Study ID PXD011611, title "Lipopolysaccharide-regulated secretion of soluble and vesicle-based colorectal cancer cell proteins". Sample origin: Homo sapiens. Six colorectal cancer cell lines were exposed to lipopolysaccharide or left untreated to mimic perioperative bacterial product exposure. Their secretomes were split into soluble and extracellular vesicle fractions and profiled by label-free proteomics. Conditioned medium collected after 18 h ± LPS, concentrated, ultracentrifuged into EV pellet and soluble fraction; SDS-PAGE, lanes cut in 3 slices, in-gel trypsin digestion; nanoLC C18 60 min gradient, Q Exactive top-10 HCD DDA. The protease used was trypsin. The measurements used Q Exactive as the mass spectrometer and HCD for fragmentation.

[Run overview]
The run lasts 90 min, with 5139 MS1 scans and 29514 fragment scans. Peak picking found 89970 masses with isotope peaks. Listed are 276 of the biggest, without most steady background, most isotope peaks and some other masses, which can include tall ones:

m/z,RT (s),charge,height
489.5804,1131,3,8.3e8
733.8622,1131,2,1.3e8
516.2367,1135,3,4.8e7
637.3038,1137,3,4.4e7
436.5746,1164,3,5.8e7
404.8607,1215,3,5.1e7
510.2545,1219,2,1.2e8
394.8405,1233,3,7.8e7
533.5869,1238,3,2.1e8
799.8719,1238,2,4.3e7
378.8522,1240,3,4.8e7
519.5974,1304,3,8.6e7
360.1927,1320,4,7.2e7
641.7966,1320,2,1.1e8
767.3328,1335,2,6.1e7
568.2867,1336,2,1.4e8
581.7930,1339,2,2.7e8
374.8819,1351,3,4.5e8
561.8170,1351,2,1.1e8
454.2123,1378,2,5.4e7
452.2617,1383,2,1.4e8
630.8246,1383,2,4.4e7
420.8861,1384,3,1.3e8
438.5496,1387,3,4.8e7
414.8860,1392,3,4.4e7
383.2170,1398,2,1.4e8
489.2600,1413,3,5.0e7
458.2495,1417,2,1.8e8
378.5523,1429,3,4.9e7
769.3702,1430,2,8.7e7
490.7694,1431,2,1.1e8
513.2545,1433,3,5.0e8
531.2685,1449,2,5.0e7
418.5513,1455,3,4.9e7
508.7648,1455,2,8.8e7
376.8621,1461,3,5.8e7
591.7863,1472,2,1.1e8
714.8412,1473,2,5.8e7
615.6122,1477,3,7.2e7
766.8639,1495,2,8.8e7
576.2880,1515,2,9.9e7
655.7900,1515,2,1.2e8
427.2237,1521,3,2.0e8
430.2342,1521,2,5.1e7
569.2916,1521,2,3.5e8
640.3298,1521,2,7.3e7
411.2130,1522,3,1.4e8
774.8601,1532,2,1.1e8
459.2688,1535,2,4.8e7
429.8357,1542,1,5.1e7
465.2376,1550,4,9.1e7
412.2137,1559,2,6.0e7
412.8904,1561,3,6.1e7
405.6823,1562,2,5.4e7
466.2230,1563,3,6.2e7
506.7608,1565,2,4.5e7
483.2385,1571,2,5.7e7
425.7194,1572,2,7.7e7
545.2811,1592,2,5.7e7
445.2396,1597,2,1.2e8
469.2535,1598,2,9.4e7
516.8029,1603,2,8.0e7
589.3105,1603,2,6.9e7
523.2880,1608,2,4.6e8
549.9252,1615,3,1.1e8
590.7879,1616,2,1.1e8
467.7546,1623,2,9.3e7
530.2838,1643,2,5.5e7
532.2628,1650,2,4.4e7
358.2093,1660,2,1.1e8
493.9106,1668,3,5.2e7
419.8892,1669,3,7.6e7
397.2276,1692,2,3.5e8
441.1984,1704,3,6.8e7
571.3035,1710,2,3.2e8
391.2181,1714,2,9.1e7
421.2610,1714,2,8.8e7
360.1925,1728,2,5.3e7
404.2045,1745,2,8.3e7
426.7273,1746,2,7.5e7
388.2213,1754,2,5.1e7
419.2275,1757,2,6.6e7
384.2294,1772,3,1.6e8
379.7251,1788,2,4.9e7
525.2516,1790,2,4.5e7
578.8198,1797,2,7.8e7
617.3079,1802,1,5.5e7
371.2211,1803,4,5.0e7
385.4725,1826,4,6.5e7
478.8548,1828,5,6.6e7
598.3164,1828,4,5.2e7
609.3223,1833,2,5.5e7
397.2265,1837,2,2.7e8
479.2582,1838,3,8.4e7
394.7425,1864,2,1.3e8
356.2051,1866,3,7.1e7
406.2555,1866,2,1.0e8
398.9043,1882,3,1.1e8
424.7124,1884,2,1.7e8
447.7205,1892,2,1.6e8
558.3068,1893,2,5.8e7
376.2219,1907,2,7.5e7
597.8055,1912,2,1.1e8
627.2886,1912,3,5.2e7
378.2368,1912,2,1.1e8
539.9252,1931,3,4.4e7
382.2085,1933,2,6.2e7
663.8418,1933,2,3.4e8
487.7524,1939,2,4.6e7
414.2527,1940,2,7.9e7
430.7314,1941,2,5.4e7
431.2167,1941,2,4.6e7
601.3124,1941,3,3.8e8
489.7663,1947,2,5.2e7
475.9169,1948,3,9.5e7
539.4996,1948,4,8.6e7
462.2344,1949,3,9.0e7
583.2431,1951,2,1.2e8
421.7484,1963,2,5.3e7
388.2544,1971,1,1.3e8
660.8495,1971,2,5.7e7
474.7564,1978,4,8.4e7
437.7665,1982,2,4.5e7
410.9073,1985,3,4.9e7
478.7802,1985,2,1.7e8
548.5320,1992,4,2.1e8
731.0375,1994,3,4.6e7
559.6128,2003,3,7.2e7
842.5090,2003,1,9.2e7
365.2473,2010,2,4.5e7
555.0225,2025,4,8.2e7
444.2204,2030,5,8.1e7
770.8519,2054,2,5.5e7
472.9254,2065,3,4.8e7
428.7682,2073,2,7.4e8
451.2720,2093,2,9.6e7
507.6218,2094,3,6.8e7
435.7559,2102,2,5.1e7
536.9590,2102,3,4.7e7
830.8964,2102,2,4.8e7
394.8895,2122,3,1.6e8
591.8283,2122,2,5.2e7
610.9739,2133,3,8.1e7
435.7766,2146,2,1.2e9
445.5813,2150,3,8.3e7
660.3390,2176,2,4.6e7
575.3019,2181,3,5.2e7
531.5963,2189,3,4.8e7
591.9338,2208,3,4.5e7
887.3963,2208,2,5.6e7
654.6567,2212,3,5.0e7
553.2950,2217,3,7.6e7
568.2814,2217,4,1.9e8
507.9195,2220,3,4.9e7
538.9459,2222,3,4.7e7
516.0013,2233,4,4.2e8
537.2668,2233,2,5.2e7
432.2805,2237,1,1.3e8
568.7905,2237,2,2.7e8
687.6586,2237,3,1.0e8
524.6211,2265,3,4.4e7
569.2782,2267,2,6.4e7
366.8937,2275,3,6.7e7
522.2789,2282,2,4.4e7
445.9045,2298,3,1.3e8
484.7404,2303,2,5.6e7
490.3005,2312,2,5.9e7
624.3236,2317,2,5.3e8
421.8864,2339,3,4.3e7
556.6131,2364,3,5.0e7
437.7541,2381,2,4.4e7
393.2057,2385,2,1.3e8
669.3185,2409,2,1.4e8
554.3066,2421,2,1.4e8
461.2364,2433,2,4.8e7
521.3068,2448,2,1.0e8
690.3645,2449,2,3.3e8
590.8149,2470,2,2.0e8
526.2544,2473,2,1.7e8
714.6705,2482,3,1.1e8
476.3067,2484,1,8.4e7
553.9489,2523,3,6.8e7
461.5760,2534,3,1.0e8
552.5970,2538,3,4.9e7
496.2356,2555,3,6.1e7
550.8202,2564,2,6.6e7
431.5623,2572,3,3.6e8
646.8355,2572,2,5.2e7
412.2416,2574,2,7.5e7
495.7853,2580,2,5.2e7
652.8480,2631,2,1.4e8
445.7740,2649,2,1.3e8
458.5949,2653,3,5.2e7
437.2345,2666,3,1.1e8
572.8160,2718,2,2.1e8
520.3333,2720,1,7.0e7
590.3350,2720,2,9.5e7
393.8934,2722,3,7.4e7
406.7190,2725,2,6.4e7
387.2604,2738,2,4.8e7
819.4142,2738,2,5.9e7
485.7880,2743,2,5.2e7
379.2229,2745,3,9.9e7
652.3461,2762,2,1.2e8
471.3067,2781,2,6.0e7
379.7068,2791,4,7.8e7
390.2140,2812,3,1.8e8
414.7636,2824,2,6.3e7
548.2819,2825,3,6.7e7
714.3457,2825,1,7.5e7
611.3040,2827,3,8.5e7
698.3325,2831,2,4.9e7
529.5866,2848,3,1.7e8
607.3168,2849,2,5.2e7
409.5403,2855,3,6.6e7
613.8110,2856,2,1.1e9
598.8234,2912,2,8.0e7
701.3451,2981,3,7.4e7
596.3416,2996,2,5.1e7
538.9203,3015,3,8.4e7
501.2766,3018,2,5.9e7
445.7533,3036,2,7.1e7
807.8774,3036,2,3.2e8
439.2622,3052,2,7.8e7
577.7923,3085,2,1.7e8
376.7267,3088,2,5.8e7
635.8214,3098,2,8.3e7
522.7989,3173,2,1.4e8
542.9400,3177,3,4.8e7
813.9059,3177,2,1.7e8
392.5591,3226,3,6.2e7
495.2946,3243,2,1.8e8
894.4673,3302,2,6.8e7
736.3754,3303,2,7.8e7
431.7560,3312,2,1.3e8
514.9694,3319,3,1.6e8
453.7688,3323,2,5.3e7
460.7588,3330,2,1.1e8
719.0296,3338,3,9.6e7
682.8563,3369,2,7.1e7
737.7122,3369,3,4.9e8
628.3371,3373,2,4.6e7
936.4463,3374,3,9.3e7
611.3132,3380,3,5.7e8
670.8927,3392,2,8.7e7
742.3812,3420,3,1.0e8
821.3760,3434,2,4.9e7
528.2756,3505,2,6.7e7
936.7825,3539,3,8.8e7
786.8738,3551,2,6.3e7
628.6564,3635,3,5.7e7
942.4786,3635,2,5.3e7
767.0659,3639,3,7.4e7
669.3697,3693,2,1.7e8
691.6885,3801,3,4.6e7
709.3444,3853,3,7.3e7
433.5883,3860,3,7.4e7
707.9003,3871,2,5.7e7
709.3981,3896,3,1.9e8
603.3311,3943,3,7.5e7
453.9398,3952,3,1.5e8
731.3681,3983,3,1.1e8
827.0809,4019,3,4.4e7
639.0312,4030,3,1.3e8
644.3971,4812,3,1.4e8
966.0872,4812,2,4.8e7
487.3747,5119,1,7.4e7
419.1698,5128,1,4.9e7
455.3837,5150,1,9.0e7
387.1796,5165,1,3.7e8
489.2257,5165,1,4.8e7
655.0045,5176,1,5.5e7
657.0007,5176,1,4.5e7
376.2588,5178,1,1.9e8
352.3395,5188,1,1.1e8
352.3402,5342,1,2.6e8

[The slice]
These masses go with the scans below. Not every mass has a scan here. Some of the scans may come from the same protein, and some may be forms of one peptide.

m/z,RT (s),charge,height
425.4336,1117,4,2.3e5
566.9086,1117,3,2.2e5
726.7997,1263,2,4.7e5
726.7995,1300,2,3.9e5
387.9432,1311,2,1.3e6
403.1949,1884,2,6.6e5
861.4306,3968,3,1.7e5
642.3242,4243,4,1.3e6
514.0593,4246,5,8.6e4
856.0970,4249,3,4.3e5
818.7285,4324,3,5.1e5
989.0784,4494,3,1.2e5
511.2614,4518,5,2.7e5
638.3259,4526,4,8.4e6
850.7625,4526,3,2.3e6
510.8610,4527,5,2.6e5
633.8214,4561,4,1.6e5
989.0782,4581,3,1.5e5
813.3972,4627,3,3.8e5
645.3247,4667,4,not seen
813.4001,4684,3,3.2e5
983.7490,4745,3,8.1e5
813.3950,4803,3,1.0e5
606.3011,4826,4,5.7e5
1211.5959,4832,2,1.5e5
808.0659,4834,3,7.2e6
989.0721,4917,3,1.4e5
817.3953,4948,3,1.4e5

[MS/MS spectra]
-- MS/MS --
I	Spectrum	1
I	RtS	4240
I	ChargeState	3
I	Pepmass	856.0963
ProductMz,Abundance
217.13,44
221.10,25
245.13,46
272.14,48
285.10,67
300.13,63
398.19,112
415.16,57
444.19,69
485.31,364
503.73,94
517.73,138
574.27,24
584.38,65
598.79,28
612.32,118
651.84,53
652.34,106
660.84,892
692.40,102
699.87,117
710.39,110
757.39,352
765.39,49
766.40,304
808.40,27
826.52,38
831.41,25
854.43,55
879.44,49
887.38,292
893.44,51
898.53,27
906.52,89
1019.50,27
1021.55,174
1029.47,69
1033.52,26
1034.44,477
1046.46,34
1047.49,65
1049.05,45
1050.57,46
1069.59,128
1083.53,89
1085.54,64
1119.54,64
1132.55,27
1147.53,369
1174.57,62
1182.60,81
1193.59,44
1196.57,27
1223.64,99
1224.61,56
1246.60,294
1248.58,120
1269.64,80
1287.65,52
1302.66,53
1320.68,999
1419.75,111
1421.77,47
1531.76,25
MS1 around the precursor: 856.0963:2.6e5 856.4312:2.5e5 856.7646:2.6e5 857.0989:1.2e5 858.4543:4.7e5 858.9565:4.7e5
Peptide: M[+15.9949]HITLC[+57.0215]DFIVPW[+15.9949]DTLSTTQKK
Certainty: very likely
Close rivals: none close
From: Metalloproteinase inhibitor 2 (TIMP2, P16035)
Identified fragments: 692.40 [y6], 906.52 [y8], 1021.55 [y9], 1223.64 [y10], 1320.68 [y11], 660.84 [y11(2+)], 1419.75 [y12], 710.39 [y12(2+)], 285.10 [b2], 398.19 [b3], 612.32 [b5], 887.38 [b7], 444.19 [b7(2+)], 1034.44 [b8], 517.73 [b8(2+)], 1147.53 [b9], 574.27 [b9(2+)], 1246.60 [b10], 1302.66 [y11-H2O], 651.84 [y11-H2O(2+)], 652.34 [y11-NH3(2+)], 221.10 [b2-CH4SO], 1083.53 [b9-CH4SO], 1182.60 [b10-CH4SO], 1119.54 [a9], 272.14 [internal PW[+15.9949]-CO], 300.13 [internal PW[+15.9949]], 415.16 [internal PW[+15.9949]D]

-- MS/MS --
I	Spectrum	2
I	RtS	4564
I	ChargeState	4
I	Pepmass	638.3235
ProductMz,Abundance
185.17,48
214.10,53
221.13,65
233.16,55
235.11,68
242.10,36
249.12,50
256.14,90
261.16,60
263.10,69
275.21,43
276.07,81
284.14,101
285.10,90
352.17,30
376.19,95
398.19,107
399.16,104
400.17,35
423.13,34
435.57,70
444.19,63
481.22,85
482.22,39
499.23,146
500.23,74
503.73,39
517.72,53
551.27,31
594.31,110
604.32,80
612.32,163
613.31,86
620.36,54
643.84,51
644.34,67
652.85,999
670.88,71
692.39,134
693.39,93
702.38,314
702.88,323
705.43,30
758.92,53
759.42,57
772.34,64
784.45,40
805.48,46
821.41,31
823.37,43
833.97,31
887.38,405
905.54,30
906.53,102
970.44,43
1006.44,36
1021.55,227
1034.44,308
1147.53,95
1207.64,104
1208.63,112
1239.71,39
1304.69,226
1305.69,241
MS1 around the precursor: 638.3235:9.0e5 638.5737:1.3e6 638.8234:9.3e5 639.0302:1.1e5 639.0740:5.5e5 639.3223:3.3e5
Against scan 1, the neutral mass is about 16.00 Da lighter. Shared peaks include that scan's b7, b7(2+), b8, b8(2+), b9, y6, y8 and y9. Moved by the same mass, divided by the ion's charge: that scan's y10 to 1207.64, y11 to 1304.69, y11(2+) to 652.85, y12(2+) to 702.38.
Peptide: M[+15.9949]HITLC[+57.0215]DFIVPWDTLSTTQKK
Certainty: near certain
Close rivals: none close
From: Metalloproteinase inhibitor 2 (TIMP2, P16035)
Identified fragments: 275.21 [y2], 692.39 [y6], 805.48 [y7], 906.53 [y8], 1021.55 [y9], 1207.64 [y10], 604.32 [y10(2+)], 1304.69 [y11], 652.85 [y11(2+)], 435.57 [y11(3+)], 702.38 [y12(2+)], 758.92 [y13(2+)], 285.10 [b2], 398.19 [b3], 499.23 [b4], 612.32 [b5], 772.34 [b6], 887.38 [b7], 444.19 [b7(2+)], 1034.44 [b8], 517.72 [b8(2+)], 1147.53 [b9], 643.84 [y11-H2O(2+)], 481.22 [b4-H2O], 594.31 [b5-H2O], 823.37 [b7-CH4SO], 970.44 [b8-CH4SO], 1006.44 [a8], 233.16 [internal FI-CO], 235.11 [internal DF-CO], 256.14 [internal PW-CO], 261.16 [internal FI], 263.10 [internal DF], 276.07 [internal C[+57.0215]D], 284.14 [internal PW], 376.19 [internal DFI], 423.13 [internal C[+57.0215]DF], 644.34 [y11-H2O(2+) iso1], 702.88 [y12(2+) iso1], 759.42 [y13(2+) iso1], 1208.63 [y10 iso1], 1305.69 [y11 iso1]

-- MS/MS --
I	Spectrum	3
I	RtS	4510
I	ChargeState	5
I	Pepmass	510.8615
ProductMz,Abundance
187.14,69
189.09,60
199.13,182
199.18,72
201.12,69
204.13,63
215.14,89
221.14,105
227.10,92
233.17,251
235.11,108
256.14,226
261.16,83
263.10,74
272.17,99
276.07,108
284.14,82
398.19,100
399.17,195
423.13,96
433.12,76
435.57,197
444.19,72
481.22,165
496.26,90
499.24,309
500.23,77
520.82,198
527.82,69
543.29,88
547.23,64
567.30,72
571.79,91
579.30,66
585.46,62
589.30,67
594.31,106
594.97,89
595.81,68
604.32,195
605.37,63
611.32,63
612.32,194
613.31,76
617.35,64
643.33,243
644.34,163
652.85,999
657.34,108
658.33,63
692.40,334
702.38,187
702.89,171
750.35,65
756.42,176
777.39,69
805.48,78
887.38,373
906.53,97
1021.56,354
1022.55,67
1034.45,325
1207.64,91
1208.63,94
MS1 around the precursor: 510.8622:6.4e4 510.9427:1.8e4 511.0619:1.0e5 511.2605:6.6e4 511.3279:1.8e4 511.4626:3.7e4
Same neutral mass as scan 2, in a different charge state. The peaks in common include scan 2's y7, y8, y9, y10, y10(2+), y11(2+), y11(3+) and y12(2+).
Peptide: M[+15.9949]HITLC[+57.0215]DFIVPWDTLSTTQKK
Certainty: near certain
Close rivals: none close
From: Metalloproteinase inhibitor 2 (TIMP2, P16035)
Identified fragments: 605.37 [y5], 692.40 [y6], 805.48 [y7], 906.53 [y8], 1021.56 [y9], 1207.64 [y10], 604.32 [y10(2+)], 652.85 [y11(2+)], 435.57 [y11(3+)], 702.38 [y12(2+)], 398.19 [b3], 499.24 [b4], 612.32 [b5], 887.38 [b7], 444.19 [b7(2+)], 1034.45 [b8], 595.81 [y10-NH3(2+)], 644.34 [y11-NH3(2+)], 481.22 [b4-H2O], 594.31 [b5-H2O], 187.14 [internal IT-CO], 189.09 [internal ST], 201.12 [internal LS], 215.14 [internal IT], 233.17 [internal FI-CO], 235.11 [internal DF-CO], 256.14 [internal PW-CO], 261.16 [internal FI], 263.10 [internal DF], 276.07 [internal C[+57.0215]D], 284.14 [internal PW], 423.13 [internal C[+57.0215]DF]

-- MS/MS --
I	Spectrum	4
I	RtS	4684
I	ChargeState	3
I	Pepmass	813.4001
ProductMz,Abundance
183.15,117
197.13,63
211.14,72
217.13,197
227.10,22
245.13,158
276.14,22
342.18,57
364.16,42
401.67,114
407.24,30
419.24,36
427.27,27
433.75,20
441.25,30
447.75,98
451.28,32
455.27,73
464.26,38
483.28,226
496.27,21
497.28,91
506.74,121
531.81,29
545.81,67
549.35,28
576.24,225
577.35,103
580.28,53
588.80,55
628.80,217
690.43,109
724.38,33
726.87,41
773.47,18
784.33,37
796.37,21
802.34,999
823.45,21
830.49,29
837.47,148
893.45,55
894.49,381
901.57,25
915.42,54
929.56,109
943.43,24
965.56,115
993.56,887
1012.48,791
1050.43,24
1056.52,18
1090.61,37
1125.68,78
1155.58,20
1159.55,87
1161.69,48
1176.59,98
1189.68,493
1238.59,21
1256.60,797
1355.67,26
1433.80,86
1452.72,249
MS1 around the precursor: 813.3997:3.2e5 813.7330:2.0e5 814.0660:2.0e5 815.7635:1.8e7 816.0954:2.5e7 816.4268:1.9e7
Peptide: no peptide assigned

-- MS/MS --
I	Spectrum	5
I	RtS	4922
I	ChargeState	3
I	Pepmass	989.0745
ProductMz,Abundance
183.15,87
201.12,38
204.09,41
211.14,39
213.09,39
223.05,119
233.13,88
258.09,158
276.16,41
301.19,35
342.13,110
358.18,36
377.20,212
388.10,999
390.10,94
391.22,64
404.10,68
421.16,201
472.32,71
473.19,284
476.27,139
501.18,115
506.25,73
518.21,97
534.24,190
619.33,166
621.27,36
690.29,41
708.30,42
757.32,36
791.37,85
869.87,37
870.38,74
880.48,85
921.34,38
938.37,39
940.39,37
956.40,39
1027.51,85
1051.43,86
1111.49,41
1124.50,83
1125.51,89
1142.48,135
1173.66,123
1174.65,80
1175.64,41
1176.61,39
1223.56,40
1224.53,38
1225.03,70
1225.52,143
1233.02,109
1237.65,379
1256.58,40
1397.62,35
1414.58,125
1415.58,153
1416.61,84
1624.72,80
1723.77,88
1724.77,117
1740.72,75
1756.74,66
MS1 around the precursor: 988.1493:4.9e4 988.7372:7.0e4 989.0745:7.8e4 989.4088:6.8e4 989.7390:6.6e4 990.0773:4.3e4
Peptide: C[+57.0215]PM[+15.9949]IPC[+57.0215]YISSPDEC[+57.0215]LWM[+31.9898]DWVTEK
Certainty: long shot
Close rivals: C[+57.0215]PM[+15.9949]IPC[+57.0215]YISSPDEC[+57.0215]LWMDW[+31.9898]VTEK (long shot); C[+57.0215]PM[+15.9949]IPC[+57.0215]YISSPDEC[+57.0215]LW[+31.9898]MDWVTEK (long shot)
From: Metalloproteinase inhibitor 2 (TIMP2, P16035), if the peptide is right
Identified fragments, taking the likeliest candidate: 276.16 [y2], 377.20 [y3], 476.27 [y4], 940.39 [y7], 1740.72 [y13], 1224.53 [y19(2+)], 258.09 [b2], 518.21 [b4], 938.37 [b7], 1051.43 [b8], 1225.52 [b10], 1225.03 [y19(2+) iso1]

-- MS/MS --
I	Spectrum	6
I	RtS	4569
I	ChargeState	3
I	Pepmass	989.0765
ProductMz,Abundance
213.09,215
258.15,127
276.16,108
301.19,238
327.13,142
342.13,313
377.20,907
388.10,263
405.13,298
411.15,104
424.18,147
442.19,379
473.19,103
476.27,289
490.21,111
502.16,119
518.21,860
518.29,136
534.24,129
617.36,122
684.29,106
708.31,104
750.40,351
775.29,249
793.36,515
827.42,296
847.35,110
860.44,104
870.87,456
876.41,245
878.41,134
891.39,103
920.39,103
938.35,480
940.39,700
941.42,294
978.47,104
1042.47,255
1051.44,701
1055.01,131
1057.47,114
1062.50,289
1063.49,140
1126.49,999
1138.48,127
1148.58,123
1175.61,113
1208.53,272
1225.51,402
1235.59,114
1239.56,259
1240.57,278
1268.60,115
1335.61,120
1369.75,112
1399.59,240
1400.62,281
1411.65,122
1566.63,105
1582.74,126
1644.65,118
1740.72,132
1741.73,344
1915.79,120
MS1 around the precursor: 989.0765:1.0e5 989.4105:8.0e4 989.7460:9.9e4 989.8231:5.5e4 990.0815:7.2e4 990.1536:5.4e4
Peptide: C[+57.0215]PM[+15.9949]IPC[+57.0215]YISSPDEC[+57.0215]LWMDW[+31.9898]VTEK
Certainty: toss-up
Close rivals: C[+57.0215]PM[+15.9949]IPC[+57.0215]YISSPDEC[+57.0215]LWM[+31.9898]DWVTEK (long shot)
From: Metalloproteinase inhibitor 2 (TIMP2, P16035)
Identified fragments, taking the likeliest candidate: 276.16 [y2], 377.20 [y3], 476.27 [y4], 940.39 [y7], 1126.49 [y8], 1239.56 [y9], 1399.59 [y10], 1740.72 [y13], 870.87 [y13(2+)], 405.13 [b3], 518.21 [b4], 775.29 [b6], 938.35 [b7], 1051.44 [b8], 1138.48 [b9], 1225.51 [b10], 1566.63 [b13], 258.15 [y2-H2O], 490.21 [a4], 213.09 [internal PD], 342.13 [internal PDE], 502.16 [internal PDEC[+57.0215]], 534.24 [internal IPC[+57.0215]Y], 708.31 [internal PC[+57.0215]YISS], 1240.57 [y9 iso1]

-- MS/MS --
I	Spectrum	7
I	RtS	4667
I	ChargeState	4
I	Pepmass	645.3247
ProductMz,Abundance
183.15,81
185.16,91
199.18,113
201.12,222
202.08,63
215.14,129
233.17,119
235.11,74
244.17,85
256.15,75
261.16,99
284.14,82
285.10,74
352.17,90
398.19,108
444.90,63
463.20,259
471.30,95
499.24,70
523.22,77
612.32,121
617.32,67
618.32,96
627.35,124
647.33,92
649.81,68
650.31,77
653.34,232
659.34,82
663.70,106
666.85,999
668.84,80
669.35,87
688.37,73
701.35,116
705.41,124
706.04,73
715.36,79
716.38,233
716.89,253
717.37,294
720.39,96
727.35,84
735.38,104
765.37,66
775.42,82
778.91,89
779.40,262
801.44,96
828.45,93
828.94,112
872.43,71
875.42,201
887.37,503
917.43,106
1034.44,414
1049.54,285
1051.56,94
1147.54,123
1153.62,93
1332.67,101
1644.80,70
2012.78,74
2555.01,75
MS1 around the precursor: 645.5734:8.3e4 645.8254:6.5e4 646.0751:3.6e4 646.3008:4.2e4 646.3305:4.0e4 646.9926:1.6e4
Peptide: M[+15.9949]HITLC[+57.0215]DFIVPWDTLS[+27.9949]TTQKK
Certainty: toss-up
Close rivals: M[+15.9949]HITLC[+57.0215]DFIVPWDTLST[+27.9949]TQKK (long shot); M[+15.9949]HITLC[+57.0215]DFIVPWDTLSTT[+27.9949]QKK (long shot)
From: Metalloproteinase inhibitor 2 (TIMP2, P16035)
Identified fragments, taking the likeliest candidate: 720.39 [y6], 1049.54 [y9], 618.32 [y10(2+)], 1332.67 [y11], 666.85 [y11(2+)], 444.90 [y11(3+)], 716.38 [y12(2+)], 285.10 [b2], 398.19 [b3], 499.24 [b4], 612.32 [b5], 887.37 [b7], 1034.44 [b8], 1147.54 [b9], 765.37 [b12(2+)], 716.89 [y12(2+) iso1]

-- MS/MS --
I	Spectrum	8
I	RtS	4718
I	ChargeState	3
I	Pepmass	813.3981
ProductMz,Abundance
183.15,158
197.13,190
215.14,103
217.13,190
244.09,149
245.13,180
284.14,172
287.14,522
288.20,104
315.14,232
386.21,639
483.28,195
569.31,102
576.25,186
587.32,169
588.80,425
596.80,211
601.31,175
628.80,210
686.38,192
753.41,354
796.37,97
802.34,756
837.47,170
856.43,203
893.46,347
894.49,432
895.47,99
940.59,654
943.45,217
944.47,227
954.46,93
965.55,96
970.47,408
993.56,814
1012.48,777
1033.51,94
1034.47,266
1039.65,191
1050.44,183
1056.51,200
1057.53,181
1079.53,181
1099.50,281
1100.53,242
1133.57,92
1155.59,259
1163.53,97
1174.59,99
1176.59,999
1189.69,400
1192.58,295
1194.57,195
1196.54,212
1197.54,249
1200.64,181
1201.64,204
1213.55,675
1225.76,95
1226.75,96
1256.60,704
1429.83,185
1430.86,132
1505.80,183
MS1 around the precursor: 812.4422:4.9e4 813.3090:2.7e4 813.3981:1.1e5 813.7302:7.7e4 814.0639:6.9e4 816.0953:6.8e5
Peptide: M[+15.9949]H[+15.9949]ITLC[+57.0215]DFIVPWDTLSTTQK
Certainty: long shot
Close rivals: none close
From: Metalloproteinase inhibitor 2 (TIMP2, P16035), if the peptide is right
Identified fragments: 893.46 [y8], 1079.53 [y9], 1176.59 [y10], 588.80 [y10(2+)], 1050.44 [b8], 1163.53 [b9]

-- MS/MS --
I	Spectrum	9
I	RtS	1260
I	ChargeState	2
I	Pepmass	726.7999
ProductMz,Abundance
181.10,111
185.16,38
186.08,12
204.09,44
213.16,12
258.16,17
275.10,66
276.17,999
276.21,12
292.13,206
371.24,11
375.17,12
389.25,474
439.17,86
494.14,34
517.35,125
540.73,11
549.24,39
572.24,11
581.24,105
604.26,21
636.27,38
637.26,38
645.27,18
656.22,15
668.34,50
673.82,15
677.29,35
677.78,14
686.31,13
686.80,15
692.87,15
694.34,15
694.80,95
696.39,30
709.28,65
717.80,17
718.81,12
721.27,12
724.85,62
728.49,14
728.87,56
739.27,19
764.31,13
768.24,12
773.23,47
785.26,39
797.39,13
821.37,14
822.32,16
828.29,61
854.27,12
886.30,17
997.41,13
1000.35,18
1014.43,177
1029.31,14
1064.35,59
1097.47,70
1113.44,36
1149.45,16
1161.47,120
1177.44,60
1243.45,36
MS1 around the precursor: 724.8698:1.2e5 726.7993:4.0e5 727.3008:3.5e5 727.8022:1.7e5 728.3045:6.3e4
Peptide: YQM[+15.9949]GC[+57.0215]EC[+47.9847]KITR
Certainty: very likely
Close rivals: none close
From: Metalloproteinase inhibitor 2 (TIMP2, P16035)
Identified fragments: 276.17 [y2], 389.25 [y3], 517.35 [y4], 668.34 [y5], 797.39 [y6], 1014.43 [y8], 1161.47 [y9], 581.24 [y9(2+)], 645.27 [y10(2+)], 292.13 [b2], 439.17 [b3], 656.22 [b5], 785.26 [b6], 1064.35 [b8], 1177.44 [b9], 258.16 [y2-H2O], 371.24 [y3-H2O], 997.41 [y8-NH3], 1097.47 [y9-CH4SO], 549.24 [y9-CH4SO(2+)], 572.24 [y9-H2O(2+)], 636.27 [y10-H2O(2+)], 275.10 [b2-NH3], 721.27 [b6-CH4SO], 768.24 [b6-NH3], 1000.35 [b8-CH4SO], 1113.44 [b9-CH4SO], 694.80 [p-CH4SO(2+)], 717.80 [p-H2O(2+)], 494.14 [internal M[+15.9949]GC[+57.0215]E]

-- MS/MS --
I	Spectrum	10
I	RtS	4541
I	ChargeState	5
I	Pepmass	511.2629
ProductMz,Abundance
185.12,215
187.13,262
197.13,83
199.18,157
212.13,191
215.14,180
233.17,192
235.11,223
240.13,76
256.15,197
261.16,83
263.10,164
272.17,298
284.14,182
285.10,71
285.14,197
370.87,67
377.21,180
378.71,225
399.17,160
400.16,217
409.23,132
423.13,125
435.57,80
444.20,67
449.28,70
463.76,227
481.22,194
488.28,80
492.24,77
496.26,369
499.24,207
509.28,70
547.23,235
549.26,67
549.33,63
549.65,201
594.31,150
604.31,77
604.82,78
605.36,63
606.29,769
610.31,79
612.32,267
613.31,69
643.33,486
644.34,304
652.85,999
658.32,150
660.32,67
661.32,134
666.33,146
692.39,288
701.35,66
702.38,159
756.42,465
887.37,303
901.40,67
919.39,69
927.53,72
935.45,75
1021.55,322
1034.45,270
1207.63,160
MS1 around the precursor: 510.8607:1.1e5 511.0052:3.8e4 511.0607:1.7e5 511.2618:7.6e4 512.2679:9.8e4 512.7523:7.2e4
Peptide: M[+15.9949]HITLC[+57.0215]DFIVPWDTLSTTQKK at M+2
Certainty: near certain
Close rivals: none close
From: Metalloproteinase inhibitor 2 (TIMP2, P16035)
Identified fragments: 605.36 [y5], 692.39 [y6], 1021.55 [y9], 1207.63 [y10], 604.31 [y10(2+)], 652.85 [y11(2+)], 435.57 [y11(3+)], 702.38 [y12(2+)], 285.10 [b2], 499.24 [b4], 612.32 [b5], 887.37 [b7], 444.20 [b7(2+)], 1034.45 [b8], 644.34 [y11-NH3(2+)], 481.22 [b4-H2O], 594.31 [b5-H2O], 423.13 [internal C[+57.0215]DF], 604.82 [y10(2+) iso1]

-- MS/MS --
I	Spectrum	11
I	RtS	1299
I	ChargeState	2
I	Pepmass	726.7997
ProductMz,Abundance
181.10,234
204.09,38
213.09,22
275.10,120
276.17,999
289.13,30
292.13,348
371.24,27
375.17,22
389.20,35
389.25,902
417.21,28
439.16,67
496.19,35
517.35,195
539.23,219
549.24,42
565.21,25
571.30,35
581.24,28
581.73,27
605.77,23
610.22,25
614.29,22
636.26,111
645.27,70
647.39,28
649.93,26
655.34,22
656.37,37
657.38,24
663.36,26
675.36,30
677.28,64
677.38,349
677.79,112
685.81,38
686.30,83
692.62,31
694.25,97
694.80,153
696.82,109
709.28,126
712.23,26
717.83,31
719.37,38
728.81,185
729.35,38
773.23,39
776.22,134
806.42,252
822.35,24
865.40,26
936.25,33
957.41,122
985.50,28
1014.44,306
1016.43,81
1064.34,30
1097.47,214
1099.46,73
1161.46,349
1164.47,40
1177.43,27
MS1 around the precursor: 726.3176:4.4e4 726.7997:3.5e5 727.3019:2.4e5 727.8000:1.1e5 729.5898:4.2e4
Same precursor as scan 9. A modification may sit on another residue here, which would move the fragments between the two sites. Shared peaks include that scan's b9, y2, y3, y4, y8, y9, y9(2+) and y10(2+).
Peptide: YQM[+15.9949]GC[+47.9847]EC[+57.0215]KITR
Certainty: very likely
Close rivals: none close
From: Metalloproteinase inhibitor 2 (TIMP2, P16035)
Identified fragments: 276.17 [y2], 389.25 [y3], 517.35 [y4], 677.38 [y5], 806.42 [y6], 957.41 [y7], 1014.44 [y8], 1161.46 [y9], 581.24 [y9(2+)], 645.27 [y10(2+)], 292.13 [b2], 439.16 [b3], 496.19 [b4], 776.22 [b6], 936.25 [b7], 1064.34 [b8], 1177.43 [b9], 371.24 [y3-H2O], 1097.47 [y9-CH4SO], 549.24 [y9-CH4SO(2+)], 636.26 [y10-H2O(2+)], 275.10 [b2-NH3], 375.17 [b3-CH4SO], 694.80 [p-CH4SO(2+)], 289.13 [internal C[+57.0215]K]

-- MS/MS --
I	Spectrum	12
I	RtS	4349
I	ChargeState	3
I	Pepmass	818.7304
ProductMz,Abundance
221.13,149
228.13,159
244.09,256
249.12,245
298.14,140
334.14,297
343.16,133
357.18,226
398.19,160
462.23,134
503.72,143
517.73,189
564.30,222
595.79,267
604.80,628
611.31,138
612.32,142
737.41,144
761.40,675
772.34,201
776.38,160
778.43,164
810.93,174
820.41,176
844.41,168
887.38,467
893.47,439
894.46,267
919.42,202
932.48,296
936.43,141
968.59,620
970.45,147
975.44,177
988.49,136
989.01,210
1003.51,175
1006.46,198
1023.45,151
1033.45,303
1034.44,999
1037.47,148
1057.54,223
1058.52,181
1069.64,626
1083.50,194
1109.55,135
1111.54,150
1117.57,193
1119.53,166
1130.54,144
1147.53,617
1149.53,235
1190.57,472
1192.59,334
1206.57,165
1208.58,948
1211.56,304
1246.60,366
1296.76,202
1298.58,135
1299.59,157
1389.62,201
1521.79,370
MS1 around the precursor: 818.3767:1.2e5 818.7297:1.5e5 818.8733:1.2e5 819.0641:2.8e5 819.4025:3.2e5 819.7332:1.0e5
Against scan 2, this peptide measures about 96.10 Da lighter. Shared peaks include that scan's b3, b5, b6, b7, b8, b8(2+) and b9. Moved by the same mass, divided by the ion's charge: scan 2's y10 to 1111.54 (y9 here), y11 to 1208.58 (y10 here), y11(2+) to 604.80 (y10(2+) here).
Peptide: M[+15.9949]HITLC[+57.0215]DFIVPW[+31.9898]DTLSTTQK
Certainty: very likely
Close rivals: none close
From: Metalloproteinase inhibitor 2 (TIMP2, P16035)
Identified fragments: 564.30 [y5], 778.43 [y7], 893.47 [y8], 1111.54 [y9], 1208.58 [y10], 604.80 [y10(2+)], 398.19 [b3], 612.32 [b5], 772.34 [b6], 887.38 [b7], 1034.44 [b8], 517.73 [b8(2+)], 1147.53 [b9], 1246.60 [b10], 761.40 [y7-NH3], 1190.57 [y10-H2O], 595.79 [y10-H2O(2+)], 970.45 [b8-CH4SO], 1006.46 [a8], 1119.53 [a9]

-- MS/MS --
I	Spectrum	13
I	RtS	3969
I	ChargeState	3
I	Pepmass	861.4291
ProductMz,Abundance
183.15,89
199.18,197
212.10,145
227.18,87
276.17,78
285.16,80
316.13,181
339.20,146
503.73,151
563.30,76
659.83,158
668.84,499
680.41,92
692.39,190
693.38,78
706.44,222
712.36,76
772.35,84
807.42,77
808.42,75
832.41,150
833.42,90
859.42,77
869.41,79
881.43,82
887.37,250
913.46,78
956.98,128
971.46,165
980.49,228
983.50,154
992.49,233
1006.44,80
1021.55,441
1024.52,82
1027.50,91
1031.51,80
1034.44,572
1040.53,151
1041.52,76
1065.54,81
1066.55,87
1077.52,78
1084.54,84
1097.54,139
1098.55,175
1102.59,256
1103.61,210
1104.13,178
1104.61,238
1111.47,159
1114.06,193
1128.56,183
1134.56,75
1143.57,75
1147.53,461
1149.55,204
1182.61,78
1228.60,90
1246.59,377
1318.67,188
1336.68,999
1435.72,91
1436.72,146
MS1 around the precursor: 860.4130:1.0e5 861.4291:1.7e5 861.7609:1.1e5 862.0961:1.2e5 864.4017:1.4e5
Peptide: M[+15.9949]HITLC[+57.0215]DFIVPW[+31.9898]DTLSTTQKK
Certainty: toss-up
Close rivals: none close
From: Metalloproteinase inhibitor 2 (TIMP2, P16035), if the peptide is right
Identified fragments: 692.39 [y6], 1021.55 [y9], 1336.68 [y11], 668.84 [y11(2+)], 1435.72 [y12], 772.35 [b6], 887.37 [b7], 1034.44 [b8], 1147.53 [b9], 1246.59 [b10], 1318.67 [y11-H2O], 659.83 [y11-H2O(2+)], 1084.54 [y18-NH3(2+)], 1228.60 [b10-H2O], 316.13 [internal PW[+31.9898]], 1436.72 [y12 iso1]

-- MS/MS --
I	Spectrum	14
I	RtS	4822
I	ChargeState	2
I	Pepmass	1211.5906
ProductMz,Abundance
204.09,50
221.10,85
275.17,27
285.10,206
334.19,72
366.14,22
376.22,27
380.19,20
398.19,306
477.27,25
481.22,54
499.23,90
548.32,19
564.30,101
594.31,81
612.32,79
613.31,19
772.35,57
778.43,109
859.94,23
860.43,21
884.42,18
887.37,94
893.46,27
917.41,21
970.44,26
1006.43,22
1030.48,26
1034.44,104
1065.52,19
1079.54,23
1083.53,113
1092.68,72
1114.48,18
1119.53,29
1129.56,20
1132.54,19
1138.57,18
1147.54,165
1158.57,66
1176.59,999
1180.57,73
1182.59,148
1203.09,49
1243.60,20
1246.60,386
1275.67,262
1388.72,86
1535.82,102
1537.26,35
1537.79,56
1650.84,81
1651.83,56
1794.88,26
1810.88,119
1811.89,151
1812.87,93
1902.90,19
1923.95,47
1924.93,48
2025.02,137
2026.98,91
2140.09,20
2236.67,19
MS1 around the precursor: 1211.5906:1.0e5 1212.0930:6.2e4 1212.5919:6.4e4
Compared with scan 12, the neutral mass is about 32.00 Da lighter. Recurring here: that scan's b6, b7, b8, b9, b10, y5, y7 and y8. Shifted by that mass: scan 12's y9 to 1079.54, y10 to 1176.59.
Peptide: M[+15.9949]HITLC[+57.0215]DFIVPWDTLSTTQK
Certainty: near certain
Close rivals: none close
From: Metalloproteinase inhibitor 2 (TIMP2, P16035)
Identified fragments: 275.17 [y2], 376.22 [y3], 477.27 [y4], 564.30 [y5], 778.43 [y7], 893.46 [y8], 1079.54 [y9], 1176.59 [y10], 1275.67 [y11], 1388.72 [y12], 1535.82 [y13], 1650.84 [y14], 1810.88 [y15], 1923.95 [y16], 2025.02 [y17], 285.10 [b2], 398.19 [b3], 499.23 [b4], 612.32 [b5], 772.35 [b6], 887.37 [b7], 1034.44 [b8], 1147.54 [b9], 1246.60 [b10], 1158.57 [y10-H2O], 221.10 [b2-CH4SO], 334.19 [b3-CH4SO], 481.22 [b4-H2O], 548.32 [b5-CH4SO], 594.31 [b5-H2O], 970.44 [b8-CH4SO], 1083.53 [b9-CH4SO], 1182.59 [b10-CH4SO], 1794.88 [b15-CH4SO], 1065.52 [b18-H2O(2+)], 1119.53 [a9], 1203.09 [p-NH3(2+)], 1811.89 [y15 iso1]

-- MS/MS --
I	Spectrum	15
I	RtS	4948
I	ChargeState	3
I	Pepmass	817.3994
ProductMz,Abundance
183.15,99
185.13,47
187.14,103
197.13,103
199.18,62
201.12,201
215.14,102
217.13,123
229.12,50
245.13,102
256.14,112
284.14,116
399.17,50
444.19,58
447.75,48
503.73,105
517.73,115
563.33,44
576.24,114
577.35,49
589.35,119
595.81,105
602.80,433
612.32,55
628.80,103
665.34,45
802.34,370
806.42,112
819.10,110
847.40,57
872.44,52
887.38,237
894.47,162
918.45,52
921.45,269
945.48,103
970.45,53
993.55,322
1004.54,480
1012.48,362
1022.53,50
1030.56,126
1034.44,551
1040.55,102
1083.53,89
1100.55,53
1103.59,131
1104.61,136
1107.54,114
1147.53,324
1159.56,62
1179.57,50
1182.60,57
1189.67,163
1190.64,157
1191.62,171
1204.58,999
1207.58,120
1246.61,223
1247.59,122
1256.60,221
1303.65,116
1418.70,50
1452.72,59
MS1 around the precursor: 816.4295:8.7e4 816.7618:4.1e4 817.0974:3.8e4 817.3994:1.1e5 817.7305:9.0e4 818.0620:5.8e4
Peptide: M[+15.9949]HITLC[+57.0215]DFIVPWDTLS[+27.9949]TTQK
Certainty: long shot
Close rivals: M[+15.9949]HITLC[+57.0215]DFIVPWDTLST[+27.9949]TQK (long shot); M[+15.9949]HITLC[+57.0215]DFIVPWDTLSTT[+27.9949]QK (long shot); M[+15.9949]HITLC[+57.0215]DFIVPWDT[+27.9949]LSTTQK (long shot)
From: Metalloproteinase inhibitor 2 (TIMP2, P16035), if the peptide is right
Identified fragments, taking the likeliest candidate: 806.42 [y7], 921.45 [y8], 1107.54 [y9], 1204.58 [y10], 602.80 [y10(2+)], 1303.65 [y11], 1083.53 [y18(2+)], 612.32 [b5], 887.38 [b7], 444.19 [b7(2+)], 1034.44 [b8], 517.73 [b8(2+)], 1147.53 [b9], 1246.61 [b10], 970.45 [b8-CH4SO], 1182.60 [b10-CH4SO], 399.17 [internal PWD]

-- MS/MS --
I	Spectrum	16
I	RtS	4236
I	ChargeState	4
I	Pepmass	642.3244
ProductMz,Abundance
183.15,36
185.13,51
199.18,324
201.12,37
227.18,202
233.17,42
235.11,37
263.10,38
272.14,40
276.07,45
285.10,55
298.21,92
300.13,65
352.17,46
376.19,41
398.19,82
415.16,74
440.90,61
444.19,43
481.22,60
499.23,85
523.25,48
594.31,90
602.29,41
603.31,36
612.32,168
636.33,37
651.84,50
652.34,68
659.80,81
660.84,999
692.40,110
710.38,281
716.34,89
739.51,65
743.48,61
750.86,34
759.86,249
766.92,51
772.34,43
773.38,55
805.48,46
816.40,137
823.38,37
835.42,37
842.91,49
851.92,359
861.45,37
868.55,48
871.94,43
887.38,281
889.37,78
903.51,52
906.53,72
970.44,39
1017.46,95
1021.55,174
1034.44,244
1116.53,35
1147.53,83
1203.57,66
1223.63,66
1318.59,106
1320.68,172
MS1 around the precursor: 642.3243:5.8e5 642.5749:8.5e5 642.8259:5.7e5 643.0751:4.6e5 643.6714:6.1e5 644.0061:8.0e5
Same neutral mass as scan 1, at another charge and at about the same time. The peaks in common include scan 1's b9, y6, y8, y9, y10, y11, y11(2+) and y12(2+).
Peptide: M[+15.9949]HITLC[+57.0215]DFIVPW[+15.9949]DTLSTTQKK
Certainty: very likely
Close rivals: none close
From: Metalloproteinase inhibitor 2 (TIMP2, P16035)
Identified fragments: 692.40 [y6], 805.48 [y7], 906.53 [y8], 1021.55 [y9], 1223.63 [y10], 1320.68 [y11], 660.84 [y11(2+)], 440.90 [y11(3+)], 710.38 [y12(2+)], 766.92 [y13(2+)], 285.10 [b2], 398.19 [b3], 499.23 [b4], 612.32 [b5], 772.34 [b6], 887.38 [b7], 444.19 [b7(2+)], 1034.44 [b8], 1147.53 [b9], 603.31 [y10-H2O(2+)], 651.84 [y11-H2O(2+)], 652.34 [y11-NH3(2+)], 481.22 [b4-H2O], 594.31 [b5-H2O], 823.38 [b7-CH4SO], 201.12 [internal LS], 235.11 [internal DF-CO], 263.10 [internal DF], 276.07 [internal C[+57.0215]D], 300.13 [internal PW[+15.9949]], 376.19 [internal DFI], 415.16 [internal PW[+15.9949]D]

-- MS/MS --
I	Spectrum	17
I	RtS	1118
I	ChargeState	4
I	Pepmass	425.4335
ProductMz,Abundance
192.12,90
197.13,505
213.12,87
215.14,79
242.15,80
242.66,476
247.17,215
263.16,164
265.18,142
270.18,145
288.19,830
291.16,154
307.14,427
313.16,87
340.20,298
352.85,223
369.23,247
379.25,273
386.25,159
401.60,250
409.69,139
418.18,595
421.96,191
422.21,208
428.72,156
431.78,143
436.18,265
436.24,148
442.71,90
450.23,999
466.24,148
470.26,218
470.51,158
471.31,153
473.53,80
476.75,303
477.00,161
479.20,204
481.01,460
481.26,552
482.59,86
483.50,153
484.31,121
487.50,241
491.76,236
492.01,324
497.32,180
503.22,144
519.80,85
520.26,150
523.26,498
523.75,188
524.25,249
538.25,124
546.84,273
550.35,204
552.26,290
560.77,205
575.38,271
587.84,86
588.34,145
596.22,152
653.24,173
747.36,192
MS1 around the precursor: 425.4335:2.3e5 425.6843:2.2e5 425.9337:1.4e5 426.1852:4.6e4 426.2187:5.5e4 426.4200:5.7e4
Peptide: SLNHRYQM[+15.9949]GC[+57.0215]EC[+57.0215]K
Certainty: very likely
Close rivals: none close
From: Metalloproteinase inhibitor 2 (TIMP2, P16035)
Identified fragments: 307.14 [y2], 596.22 [y4], 653.24 [y5], 450.23 [b7(2+)], 523.75 [b8(2+)], 552.26 [b9(2+)], 418.18 [y3-H2O]

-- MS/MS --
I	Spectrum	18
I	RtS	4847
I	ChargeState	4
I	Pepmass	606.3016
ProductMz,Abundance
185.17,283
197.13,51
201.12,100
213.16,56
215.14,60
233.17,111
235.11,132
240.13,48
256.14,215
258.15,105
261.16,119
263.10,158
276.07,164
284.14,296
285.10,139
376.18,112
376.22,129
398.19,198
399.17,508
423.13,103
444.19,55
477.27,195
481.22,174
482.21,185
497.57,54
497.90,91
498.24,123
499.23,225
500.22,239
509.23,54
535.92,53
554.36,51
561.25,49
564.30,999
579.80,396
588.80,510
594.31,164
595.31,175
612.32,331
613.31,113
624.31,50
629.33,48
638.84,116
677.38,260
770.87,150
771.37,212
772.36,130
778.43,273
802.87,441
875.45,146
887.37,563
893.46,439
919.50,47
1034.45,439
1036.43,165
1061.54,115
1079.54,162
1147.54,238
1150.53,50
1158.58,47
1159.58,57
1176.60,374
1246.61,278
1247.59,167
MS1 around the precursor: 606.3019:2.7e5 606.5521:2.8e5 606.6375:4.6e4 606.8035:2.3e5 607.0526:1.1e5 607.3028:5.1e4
Same neutral mass as scan 14, at another charge and at about the same time. Shared peaks include that scan's b10, y3, y4, y5, y7, y8, y9 and y10.
Peptide: M[+15.9949]HITLC[+57.0215]DFIVPWDTLSTTQK
Certainty: near certain
Close rivals: none close
From: Metalloproteinase inhibitor 2 (TIMP2, P16035)
Identified fragments: 376.22 [y3], 477.27 [y4], 564.30 [y5], 677.38 [y6], 778.43 [y7], 893.46 [y8], 1079.54 [y9], 1176.60 [y10], 588.80 [y10(2+)], 285.10 [b2], 398.19 [b3], 499.23 [b4], 612.32 [b5], 772.36 [b6], 887.37 [b7], 444.19 [b7(2+)], 1034.45 [b8], 1147.54 [b9], 1246.61 [b10], 258.15 [y2-NH3], 875.45 [y8-H2O], 1061.54 [y9-H2O], 1158.58 [y10-H2O], 1159.58 [y10-NH3], 579.80 [y10-H2O(2+)], 629.33 [y11-H2O(2+)], 481.22 [b4-H2O], 594.31 [b5-H2O], 185.17 [internal IV-CO], 197.13 [internal VP], 201.12 [internal LS], 213.16 [internal IV], 215.14 [internal IT], 233.17 [internal FI-CO], 235.11 [internal DF-CO], 256.14 [internal PW-CO], 261.16 [internal FI], 263.10 [internal DF], 276.07 [internal C[+57.0215]D], 284.14 [internal PW], 399.17 [internal PWD], 423.13 [internal C[+57.0215]DF], 498.24 [internal VPWD], 500.22 [internal PWDT]

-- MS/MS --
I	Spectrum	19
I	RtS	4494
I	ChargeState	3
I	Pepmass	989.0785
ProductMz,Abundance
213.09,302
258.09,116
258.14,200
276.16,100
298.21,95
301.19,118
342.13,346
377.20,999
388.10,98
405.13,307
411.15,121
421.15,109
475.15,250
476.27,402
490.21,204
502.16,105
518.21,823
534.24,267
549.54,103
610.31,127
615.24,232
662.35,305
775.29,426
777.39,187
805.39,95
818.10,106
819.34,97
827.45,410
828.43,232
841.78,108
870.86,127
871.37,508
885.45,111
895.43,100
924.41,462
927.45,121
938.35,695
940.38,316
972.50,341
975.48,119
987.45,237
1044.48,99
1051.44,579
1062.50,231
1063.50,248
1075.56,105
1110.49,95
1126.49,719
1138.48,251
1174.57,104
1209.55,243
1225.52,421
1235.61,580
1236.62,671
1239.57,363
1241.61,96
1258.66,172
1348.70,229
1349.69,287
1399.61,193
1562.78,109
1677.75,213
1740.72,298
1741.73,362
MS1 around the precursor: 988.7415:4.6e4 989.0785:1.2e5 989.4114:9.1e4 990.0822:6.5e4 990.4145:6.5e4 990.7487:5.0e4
Peptide: C[+57.0215]PM[+15.9949]IPC[+57.0215]YISSPDEC[+57.0215]LWM[+31.9898]DWVTEK
Certainty: toss-up
Close rivals: C[+57.0215]PM[+15.9949]IPC[+57.0215]YISSPDEC[+57.0215]LW[+31.9898]MDWVTEK (toss-up)
From: Metalloproteinase inhibitor 2 (TIMP2, P16035)
Identified fragments, taking the likeliest candidate: 276.16 [y2], 377.20 [y3], 476.27 [y4], 662.35 [y5], 777.39 [y6], 1126.49 [y8], 1239.57 [y9], 1399.61 [y10], 1740.72 [y13], 870.86 [y13(2+)], 258.09 [b2], 405.13 [b3], 518.21 [b4], 775.29 [b6], 938.35 [b7], 1051.44 [b8], 1138.48 [b9], 1225.52 [b10], 258.14 [y2-H2O], 490.21 [a4], 213.09 [internal PD], 342.13 [internal PDE], 421.15 [internal PC[+57.0215]Y], 502.16 [internal PDEC[+57.0215]], 534.24 [internal IPC[+57.0215]Y], 615.24 [internal PDEC[+57.0215]L], 1741.73 [y13 iso1]

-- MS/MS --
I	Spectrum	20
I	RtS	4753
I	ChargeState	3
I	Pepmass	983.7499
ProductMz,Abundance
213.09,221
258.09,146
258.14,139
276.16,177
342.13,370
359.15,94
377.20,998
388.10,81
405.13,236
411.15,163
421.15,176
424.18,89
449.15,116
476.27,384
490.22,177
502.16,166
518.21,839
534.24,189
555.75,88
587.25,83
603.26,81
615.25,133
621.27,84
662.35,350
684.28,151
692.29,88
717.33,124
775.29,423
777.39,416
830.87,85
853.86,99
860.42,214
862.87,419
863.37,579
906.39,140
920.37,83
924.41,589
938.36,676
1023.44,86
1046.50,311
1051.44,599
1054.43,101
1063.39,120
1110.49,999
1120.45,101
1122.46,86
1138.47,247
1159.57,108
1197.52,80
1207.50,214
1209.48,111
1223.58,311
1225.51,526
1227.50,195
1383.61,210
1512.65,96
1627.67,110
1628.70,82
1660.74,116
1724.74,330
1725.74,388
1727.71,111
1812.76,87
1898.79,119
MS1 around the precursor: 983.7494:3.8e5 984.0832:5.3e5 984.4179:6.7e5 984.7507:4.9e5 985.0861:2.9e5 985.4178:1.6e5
Peptide: C[+57.0215]PM[+15.9949]IPC[+57.0215]YISSPDEC[+57.0215]LWM[+15.9949]DWVTEK
Certainty: near certain
Close rivals: none close
From: Metalloproteinase inhibitor 2 (TIMP2, P16035)
Identified fragments: 276.16 [y2], 377.20 [y3], 476.27 [y4], 662.35 [y5], 924.41 [y7], 1110.49 [y8], 555.75 [y8(2+)], 1223.58 [y9], 1383.61 [y10], 1512.65 [y11], 1627.67 [y12], 1724.74 [y13], 862.87 [y13(2+)], 906.39 [y14(2+)], 1898.79 [y15], 258.09 [b2], 405.13 [b3], 518.21 [b4], 775.29 [b6], 938.36 [b7], 1051.44 [b8], 1138.47 [b9], 1225.51 [b10], 258.14 [y2-H2O], 860.42 [y7-CH4SO], 1046.50 [y8-CH4SO], 1660.74 [y13-CH4SO], 830.87 [y13-CH4SO(2+)], 853.86 [y13-H2O(2+)], 1120.45 [b9-H2O], 1207.50 [b10-H2O], 490.22 [a4], 1023.44 [a8], 1197.52 [a10], 213.09 [internal PD], 342.13 [internal PDE], 421.15 [internal PC[+57.0215]Y], 449.15 [internal WM[+15.9949]D], 502.16 [internal PDEC[+57.0215]], 534.24 [internal IPC[+57.0215]Y], 615.25 [internal PDEC[+57.0215]L], 621.27 [internal PC[+57.0215]YIS], 863.37 [y13(2+) iso1], 1725.74 [y13 iso1]

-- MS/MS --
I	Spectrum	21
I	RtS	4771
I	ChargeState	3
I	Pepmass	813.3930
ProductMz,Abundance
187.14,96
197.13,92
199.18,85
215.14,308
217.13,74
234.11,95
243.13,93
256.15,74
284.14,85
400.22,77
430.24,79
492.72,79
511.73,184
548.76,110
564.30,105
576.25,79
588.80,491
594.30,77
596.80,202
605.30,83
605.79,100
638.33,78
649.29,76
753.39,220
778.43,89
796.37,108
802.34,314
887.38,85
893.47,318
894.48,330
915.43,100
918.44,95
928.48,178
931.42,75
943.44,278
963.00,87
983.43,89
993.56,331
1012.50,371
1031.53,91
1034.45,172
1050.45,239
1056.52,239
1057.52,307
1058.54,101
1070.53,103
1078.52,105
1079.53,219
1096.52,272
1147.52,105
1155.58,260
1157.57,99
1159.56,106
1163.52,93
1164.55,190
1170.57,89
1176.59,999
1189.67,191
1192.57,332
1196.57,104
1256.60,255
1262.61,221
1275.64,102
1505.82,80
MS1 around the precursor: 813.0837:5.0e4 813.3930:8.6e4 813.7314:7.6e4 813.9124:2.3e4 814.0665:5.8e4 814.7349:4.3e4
Peptide: M[+31.9898]HITLC[+57.0215]DFIVPWDTLSTTQK
Certainty: long shot
Close rivals: none close
From: Metalloproteinase inhibitor 2 (TIMP2, P16035), if the peptide is right
Identified fragments: 564.30 [y5], 778.43 [y7], 893.47 [y8], 1079.53 [y9], 1176.59 [y10], 588.80 [y10(2+)], 1275.64 [y11], 638.33 [y11(2+)], 1050.45 [b8], 1163.52 [b9], 1262.61 [b10], 1159.56 [y10-NH3]

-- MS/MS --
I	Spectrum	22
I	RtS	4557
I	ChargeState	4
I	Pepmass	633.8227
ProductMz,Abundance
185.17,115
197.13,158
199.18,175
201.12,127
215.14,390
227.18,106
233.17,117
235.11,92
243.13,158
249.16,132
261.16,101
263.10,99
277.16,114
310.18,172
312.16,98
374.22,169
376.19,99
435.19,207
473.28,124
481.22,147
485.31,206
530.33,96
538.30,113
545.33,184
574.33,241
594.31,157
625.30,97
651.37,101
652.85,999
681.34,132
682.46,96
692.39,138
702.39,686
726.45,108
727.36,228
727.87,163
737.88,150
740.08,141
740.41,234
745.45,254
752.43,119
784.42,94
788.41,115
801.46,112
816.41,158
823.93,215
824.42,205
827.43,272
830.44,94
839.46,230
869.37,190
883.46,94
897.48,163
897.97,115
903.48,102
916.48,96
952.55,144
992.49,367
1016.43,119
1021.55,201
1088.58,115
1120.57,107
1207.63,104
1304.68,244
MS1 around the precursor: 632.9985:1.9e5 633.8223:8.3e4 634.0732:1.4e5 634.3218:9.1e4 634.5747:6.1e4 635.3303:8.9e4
Peptide: M[+15.9949]HITLC[+57.0215]D[-18.0106]FIVPWDTLSTTQKK
Certainty: long shot
Close rivals: M[+15.9949]HIT[-18.0106]LC[+57.0215]DFIVPWDTLSTTQKK (long shot)
From: Metalloproteinase inhibitor 2 (TIMP2, P16035), if the peptide is right
Identified fragments, taking the likeliest candidate: 692.39 [y6], 1021.55 [y9], 1207.63 [y10], 1304.68 [y11], 652.85 [y11(2+)], 702.39 [y12(2+)], 869.37 [b7], 435.19 [b7(2+)], 1016.43 [b8], 481.22 [b4-H2O], 594.31 [b5-H2O]

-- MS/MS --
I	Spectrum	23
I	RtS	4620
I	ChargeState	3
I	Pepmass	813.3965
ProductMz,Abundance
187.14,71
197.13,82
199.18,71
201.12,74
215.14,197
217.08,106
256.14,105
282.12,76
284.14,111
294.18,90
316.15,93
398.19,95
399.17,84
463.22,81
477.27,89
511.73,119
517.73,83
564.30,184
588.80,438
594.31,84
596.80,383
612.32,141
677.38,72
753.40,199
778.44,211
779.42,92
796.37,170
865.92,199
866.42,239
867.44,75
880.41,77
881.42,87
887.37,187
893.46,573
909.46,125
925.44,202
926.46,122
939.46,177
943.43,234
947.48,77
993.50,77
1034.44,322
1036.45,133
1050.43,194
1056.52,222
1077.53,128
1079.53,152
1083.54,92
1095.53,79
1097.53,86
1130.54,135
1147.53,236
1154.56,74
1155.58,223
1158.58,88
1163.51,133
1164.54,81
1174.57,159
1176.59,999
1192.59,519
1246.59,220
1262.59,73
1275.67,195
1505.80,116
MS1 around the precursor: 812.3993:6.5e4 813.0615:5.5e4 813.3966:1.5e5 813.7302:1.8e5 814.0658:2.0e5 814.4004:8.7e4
Against scan 18, this peptide measures about 15.99 Da heavier. Recurring here: that scan's b8, b9, b10, y4, y5, y6, y7 and y8. Shifted by that mass, divided by the ion's charge: that scan's y9 to 1095.53, y10 to 1192.59, y10(2+) to 596.80.
Peptide: M[+15.9949]HITLC[+57.0215]DFIVPW[+15.9949]DTLSTTQK
Certainty: likely
Close rivals: none close
From: Metalloproteinase inhibitor 2 (TIMP2, P16035), if the peptide is right
Identified fragments: 477.27 [y4], 564.30 [y5], 677.38 [y6], 778.44 [y7], 893.46 [y8], 1095.53 [y9], 1192.59 [y10], 596.80 [y10(2+)], 398.19 [b3], 612.32 [b5], 887.37 [b7], 1034.44 [b8], 517.73 [b8(2+)], 1147.53 [b9], 1246.59 [b10], 1174.57 [y10-H2O], 594.31 [b5-H2O], 1083.54 [b9-CH4SO]

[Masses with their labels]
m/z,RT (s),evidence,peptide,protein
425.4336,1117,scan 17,SLNHRYQM[+15.9949]GC[+57.0215]EC[+57.0215]K,TIMP2
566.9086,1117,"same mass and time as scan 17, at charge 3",SLNHRYQM[+15.9949]GC[+57.0215]EC[+57.0215]K,TIMP2
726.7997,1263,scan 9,YQM[+15.9949]GC[+57.0215]EC[+47.9847]KITR,TIMP2
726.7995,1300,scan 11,YQM[+15.9949]GC[+47.9847]EC[+57.0215]KITR,TIMP2
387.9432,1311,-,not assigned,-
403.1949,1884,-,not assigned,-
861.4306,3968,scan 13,M[+15.9949]HITLC[+57.0215]DFIVPW[+31.9898]DTLSTTQKK (only a guess),"TIMP2, if the peptide is right"
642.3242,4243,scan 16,M[+15.9949]HITLC[+57.0215]DFIVPW[+15.9949]DTLSTTQKK,TIMP2
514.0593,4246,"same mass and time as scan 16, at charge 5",M[+15.9949]HITLC[+57.0215]DFIVPW[+15.9949]DTLSTTQKK,TIMP2
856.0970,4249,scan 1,M[+15.9949]HITLC[+57.0215]DFIVPW[+15.9949]DTLSTTQKK,TIMP2
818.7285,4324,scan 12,M[+15.9949]HITLC[+57.0215]DFIVPW[+31.9898]DTLSTTQK,TIMP2
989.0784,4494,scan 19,C[+57.0215]PM[+15.9949]IPC[+57.0215]YISSPDEC[+57.0215]LWM[+31.9898]DWVTEK (site uncertain),TIMP2
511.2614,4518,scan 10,M[+15.9949]HITLC[+57.0215]DFIVPWDTLSTTQKK at M+2,TIMP2
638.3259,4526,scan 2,M[+15.9949]HITLC[+57.0215]DFIVPWDTLSTTQKK,TIMP2
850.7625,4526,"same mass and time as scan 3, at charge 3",M[+15.9949]HITLC[+57.0215]DFIVPWDTLSTTQKK,TIMP2
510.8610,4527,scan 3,M[+15.9949]HITLC[+57.0215]DFIVPWDTLSTTQKK,TIMP2
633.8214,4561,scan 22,M[+15.9949]HITLC[+57.0215]D[-18.0106]FIVPWDTLSTTQKK (only a guess),"TIMP2, if the peptide is right"
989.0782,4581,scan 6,C[+57.0215]PM[+15.9949]IPC[+57.0215]YISSPDEC[+57.0215]LWMDW[+31.9898]VTEK (site uncertain),TIMP2
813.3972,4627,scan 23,M[+15.9949]HITLC[+57.0215]DFIVPW[+15.9949]DTLSTTQK (uncertain),"TIMP2, if the peptide is right"
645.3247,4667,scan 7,M[+15.9949]HITLC[+57.0215]DFIVPWDTLS[+27.9949]TTQKK (site uncertain),TIMP2
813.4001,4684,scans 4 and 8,M[+15.9949]H[+15.9949]ITLC[+57.0215]DFIVPWDTLSTTQK (only a guess),"TIMP2, if the peptide is right"
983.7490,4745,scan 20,C[+57.0215]PM[+15.9949]IPC[+57.0215]YISSPDEC[+57.0215]LWM[+15.9949]DWVTEK,TIMP2
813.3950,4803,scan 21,M[+31.9898]HITLC[+57.0215]DFIVPWDTLSTTQK (only a guess),"TIMP2, if the peptide is right"
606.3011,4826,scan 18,M[+15.9949]HITLC[+57.0215]DFIVPWDTLSTTQK,TIMP2
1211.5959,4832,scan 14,M[+15.9949]HITLC[+57.0215]DFIVPWDTLSTTQK,TIMP2
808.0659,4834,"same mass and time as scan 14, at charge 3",M[+15.9949]HITLC[+57.0215]DFIVPWDTLSTTQK,TIMP2
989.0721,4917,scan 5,C[+57.0215]PM[+15.9949]IPC[+57.0215]YISSPDEC[+57.0215]LWM[+31.9898]DWVTEK (only a guess),"TIMP2, if the peptide is right"
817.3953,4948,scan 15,M[+15.9949]HITLC[+57.0215]DFIVPWDTLS[+27.9949]TTQK (only a guess),"TIMP2, if the peptide is right"

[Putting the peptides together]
- Scans 1, 2, 3, 6, 7, 9, 10, 11, 12, 14, 16, 17, 18, 19 and 20: 5 peptides of Metalloproteinase inhibitor 2 (TIMP2, P16035). These scans cover residues 122-181 of its 220 residues. Scans 5, 8, 13, 15, 21, 22 and 23 may belong here too.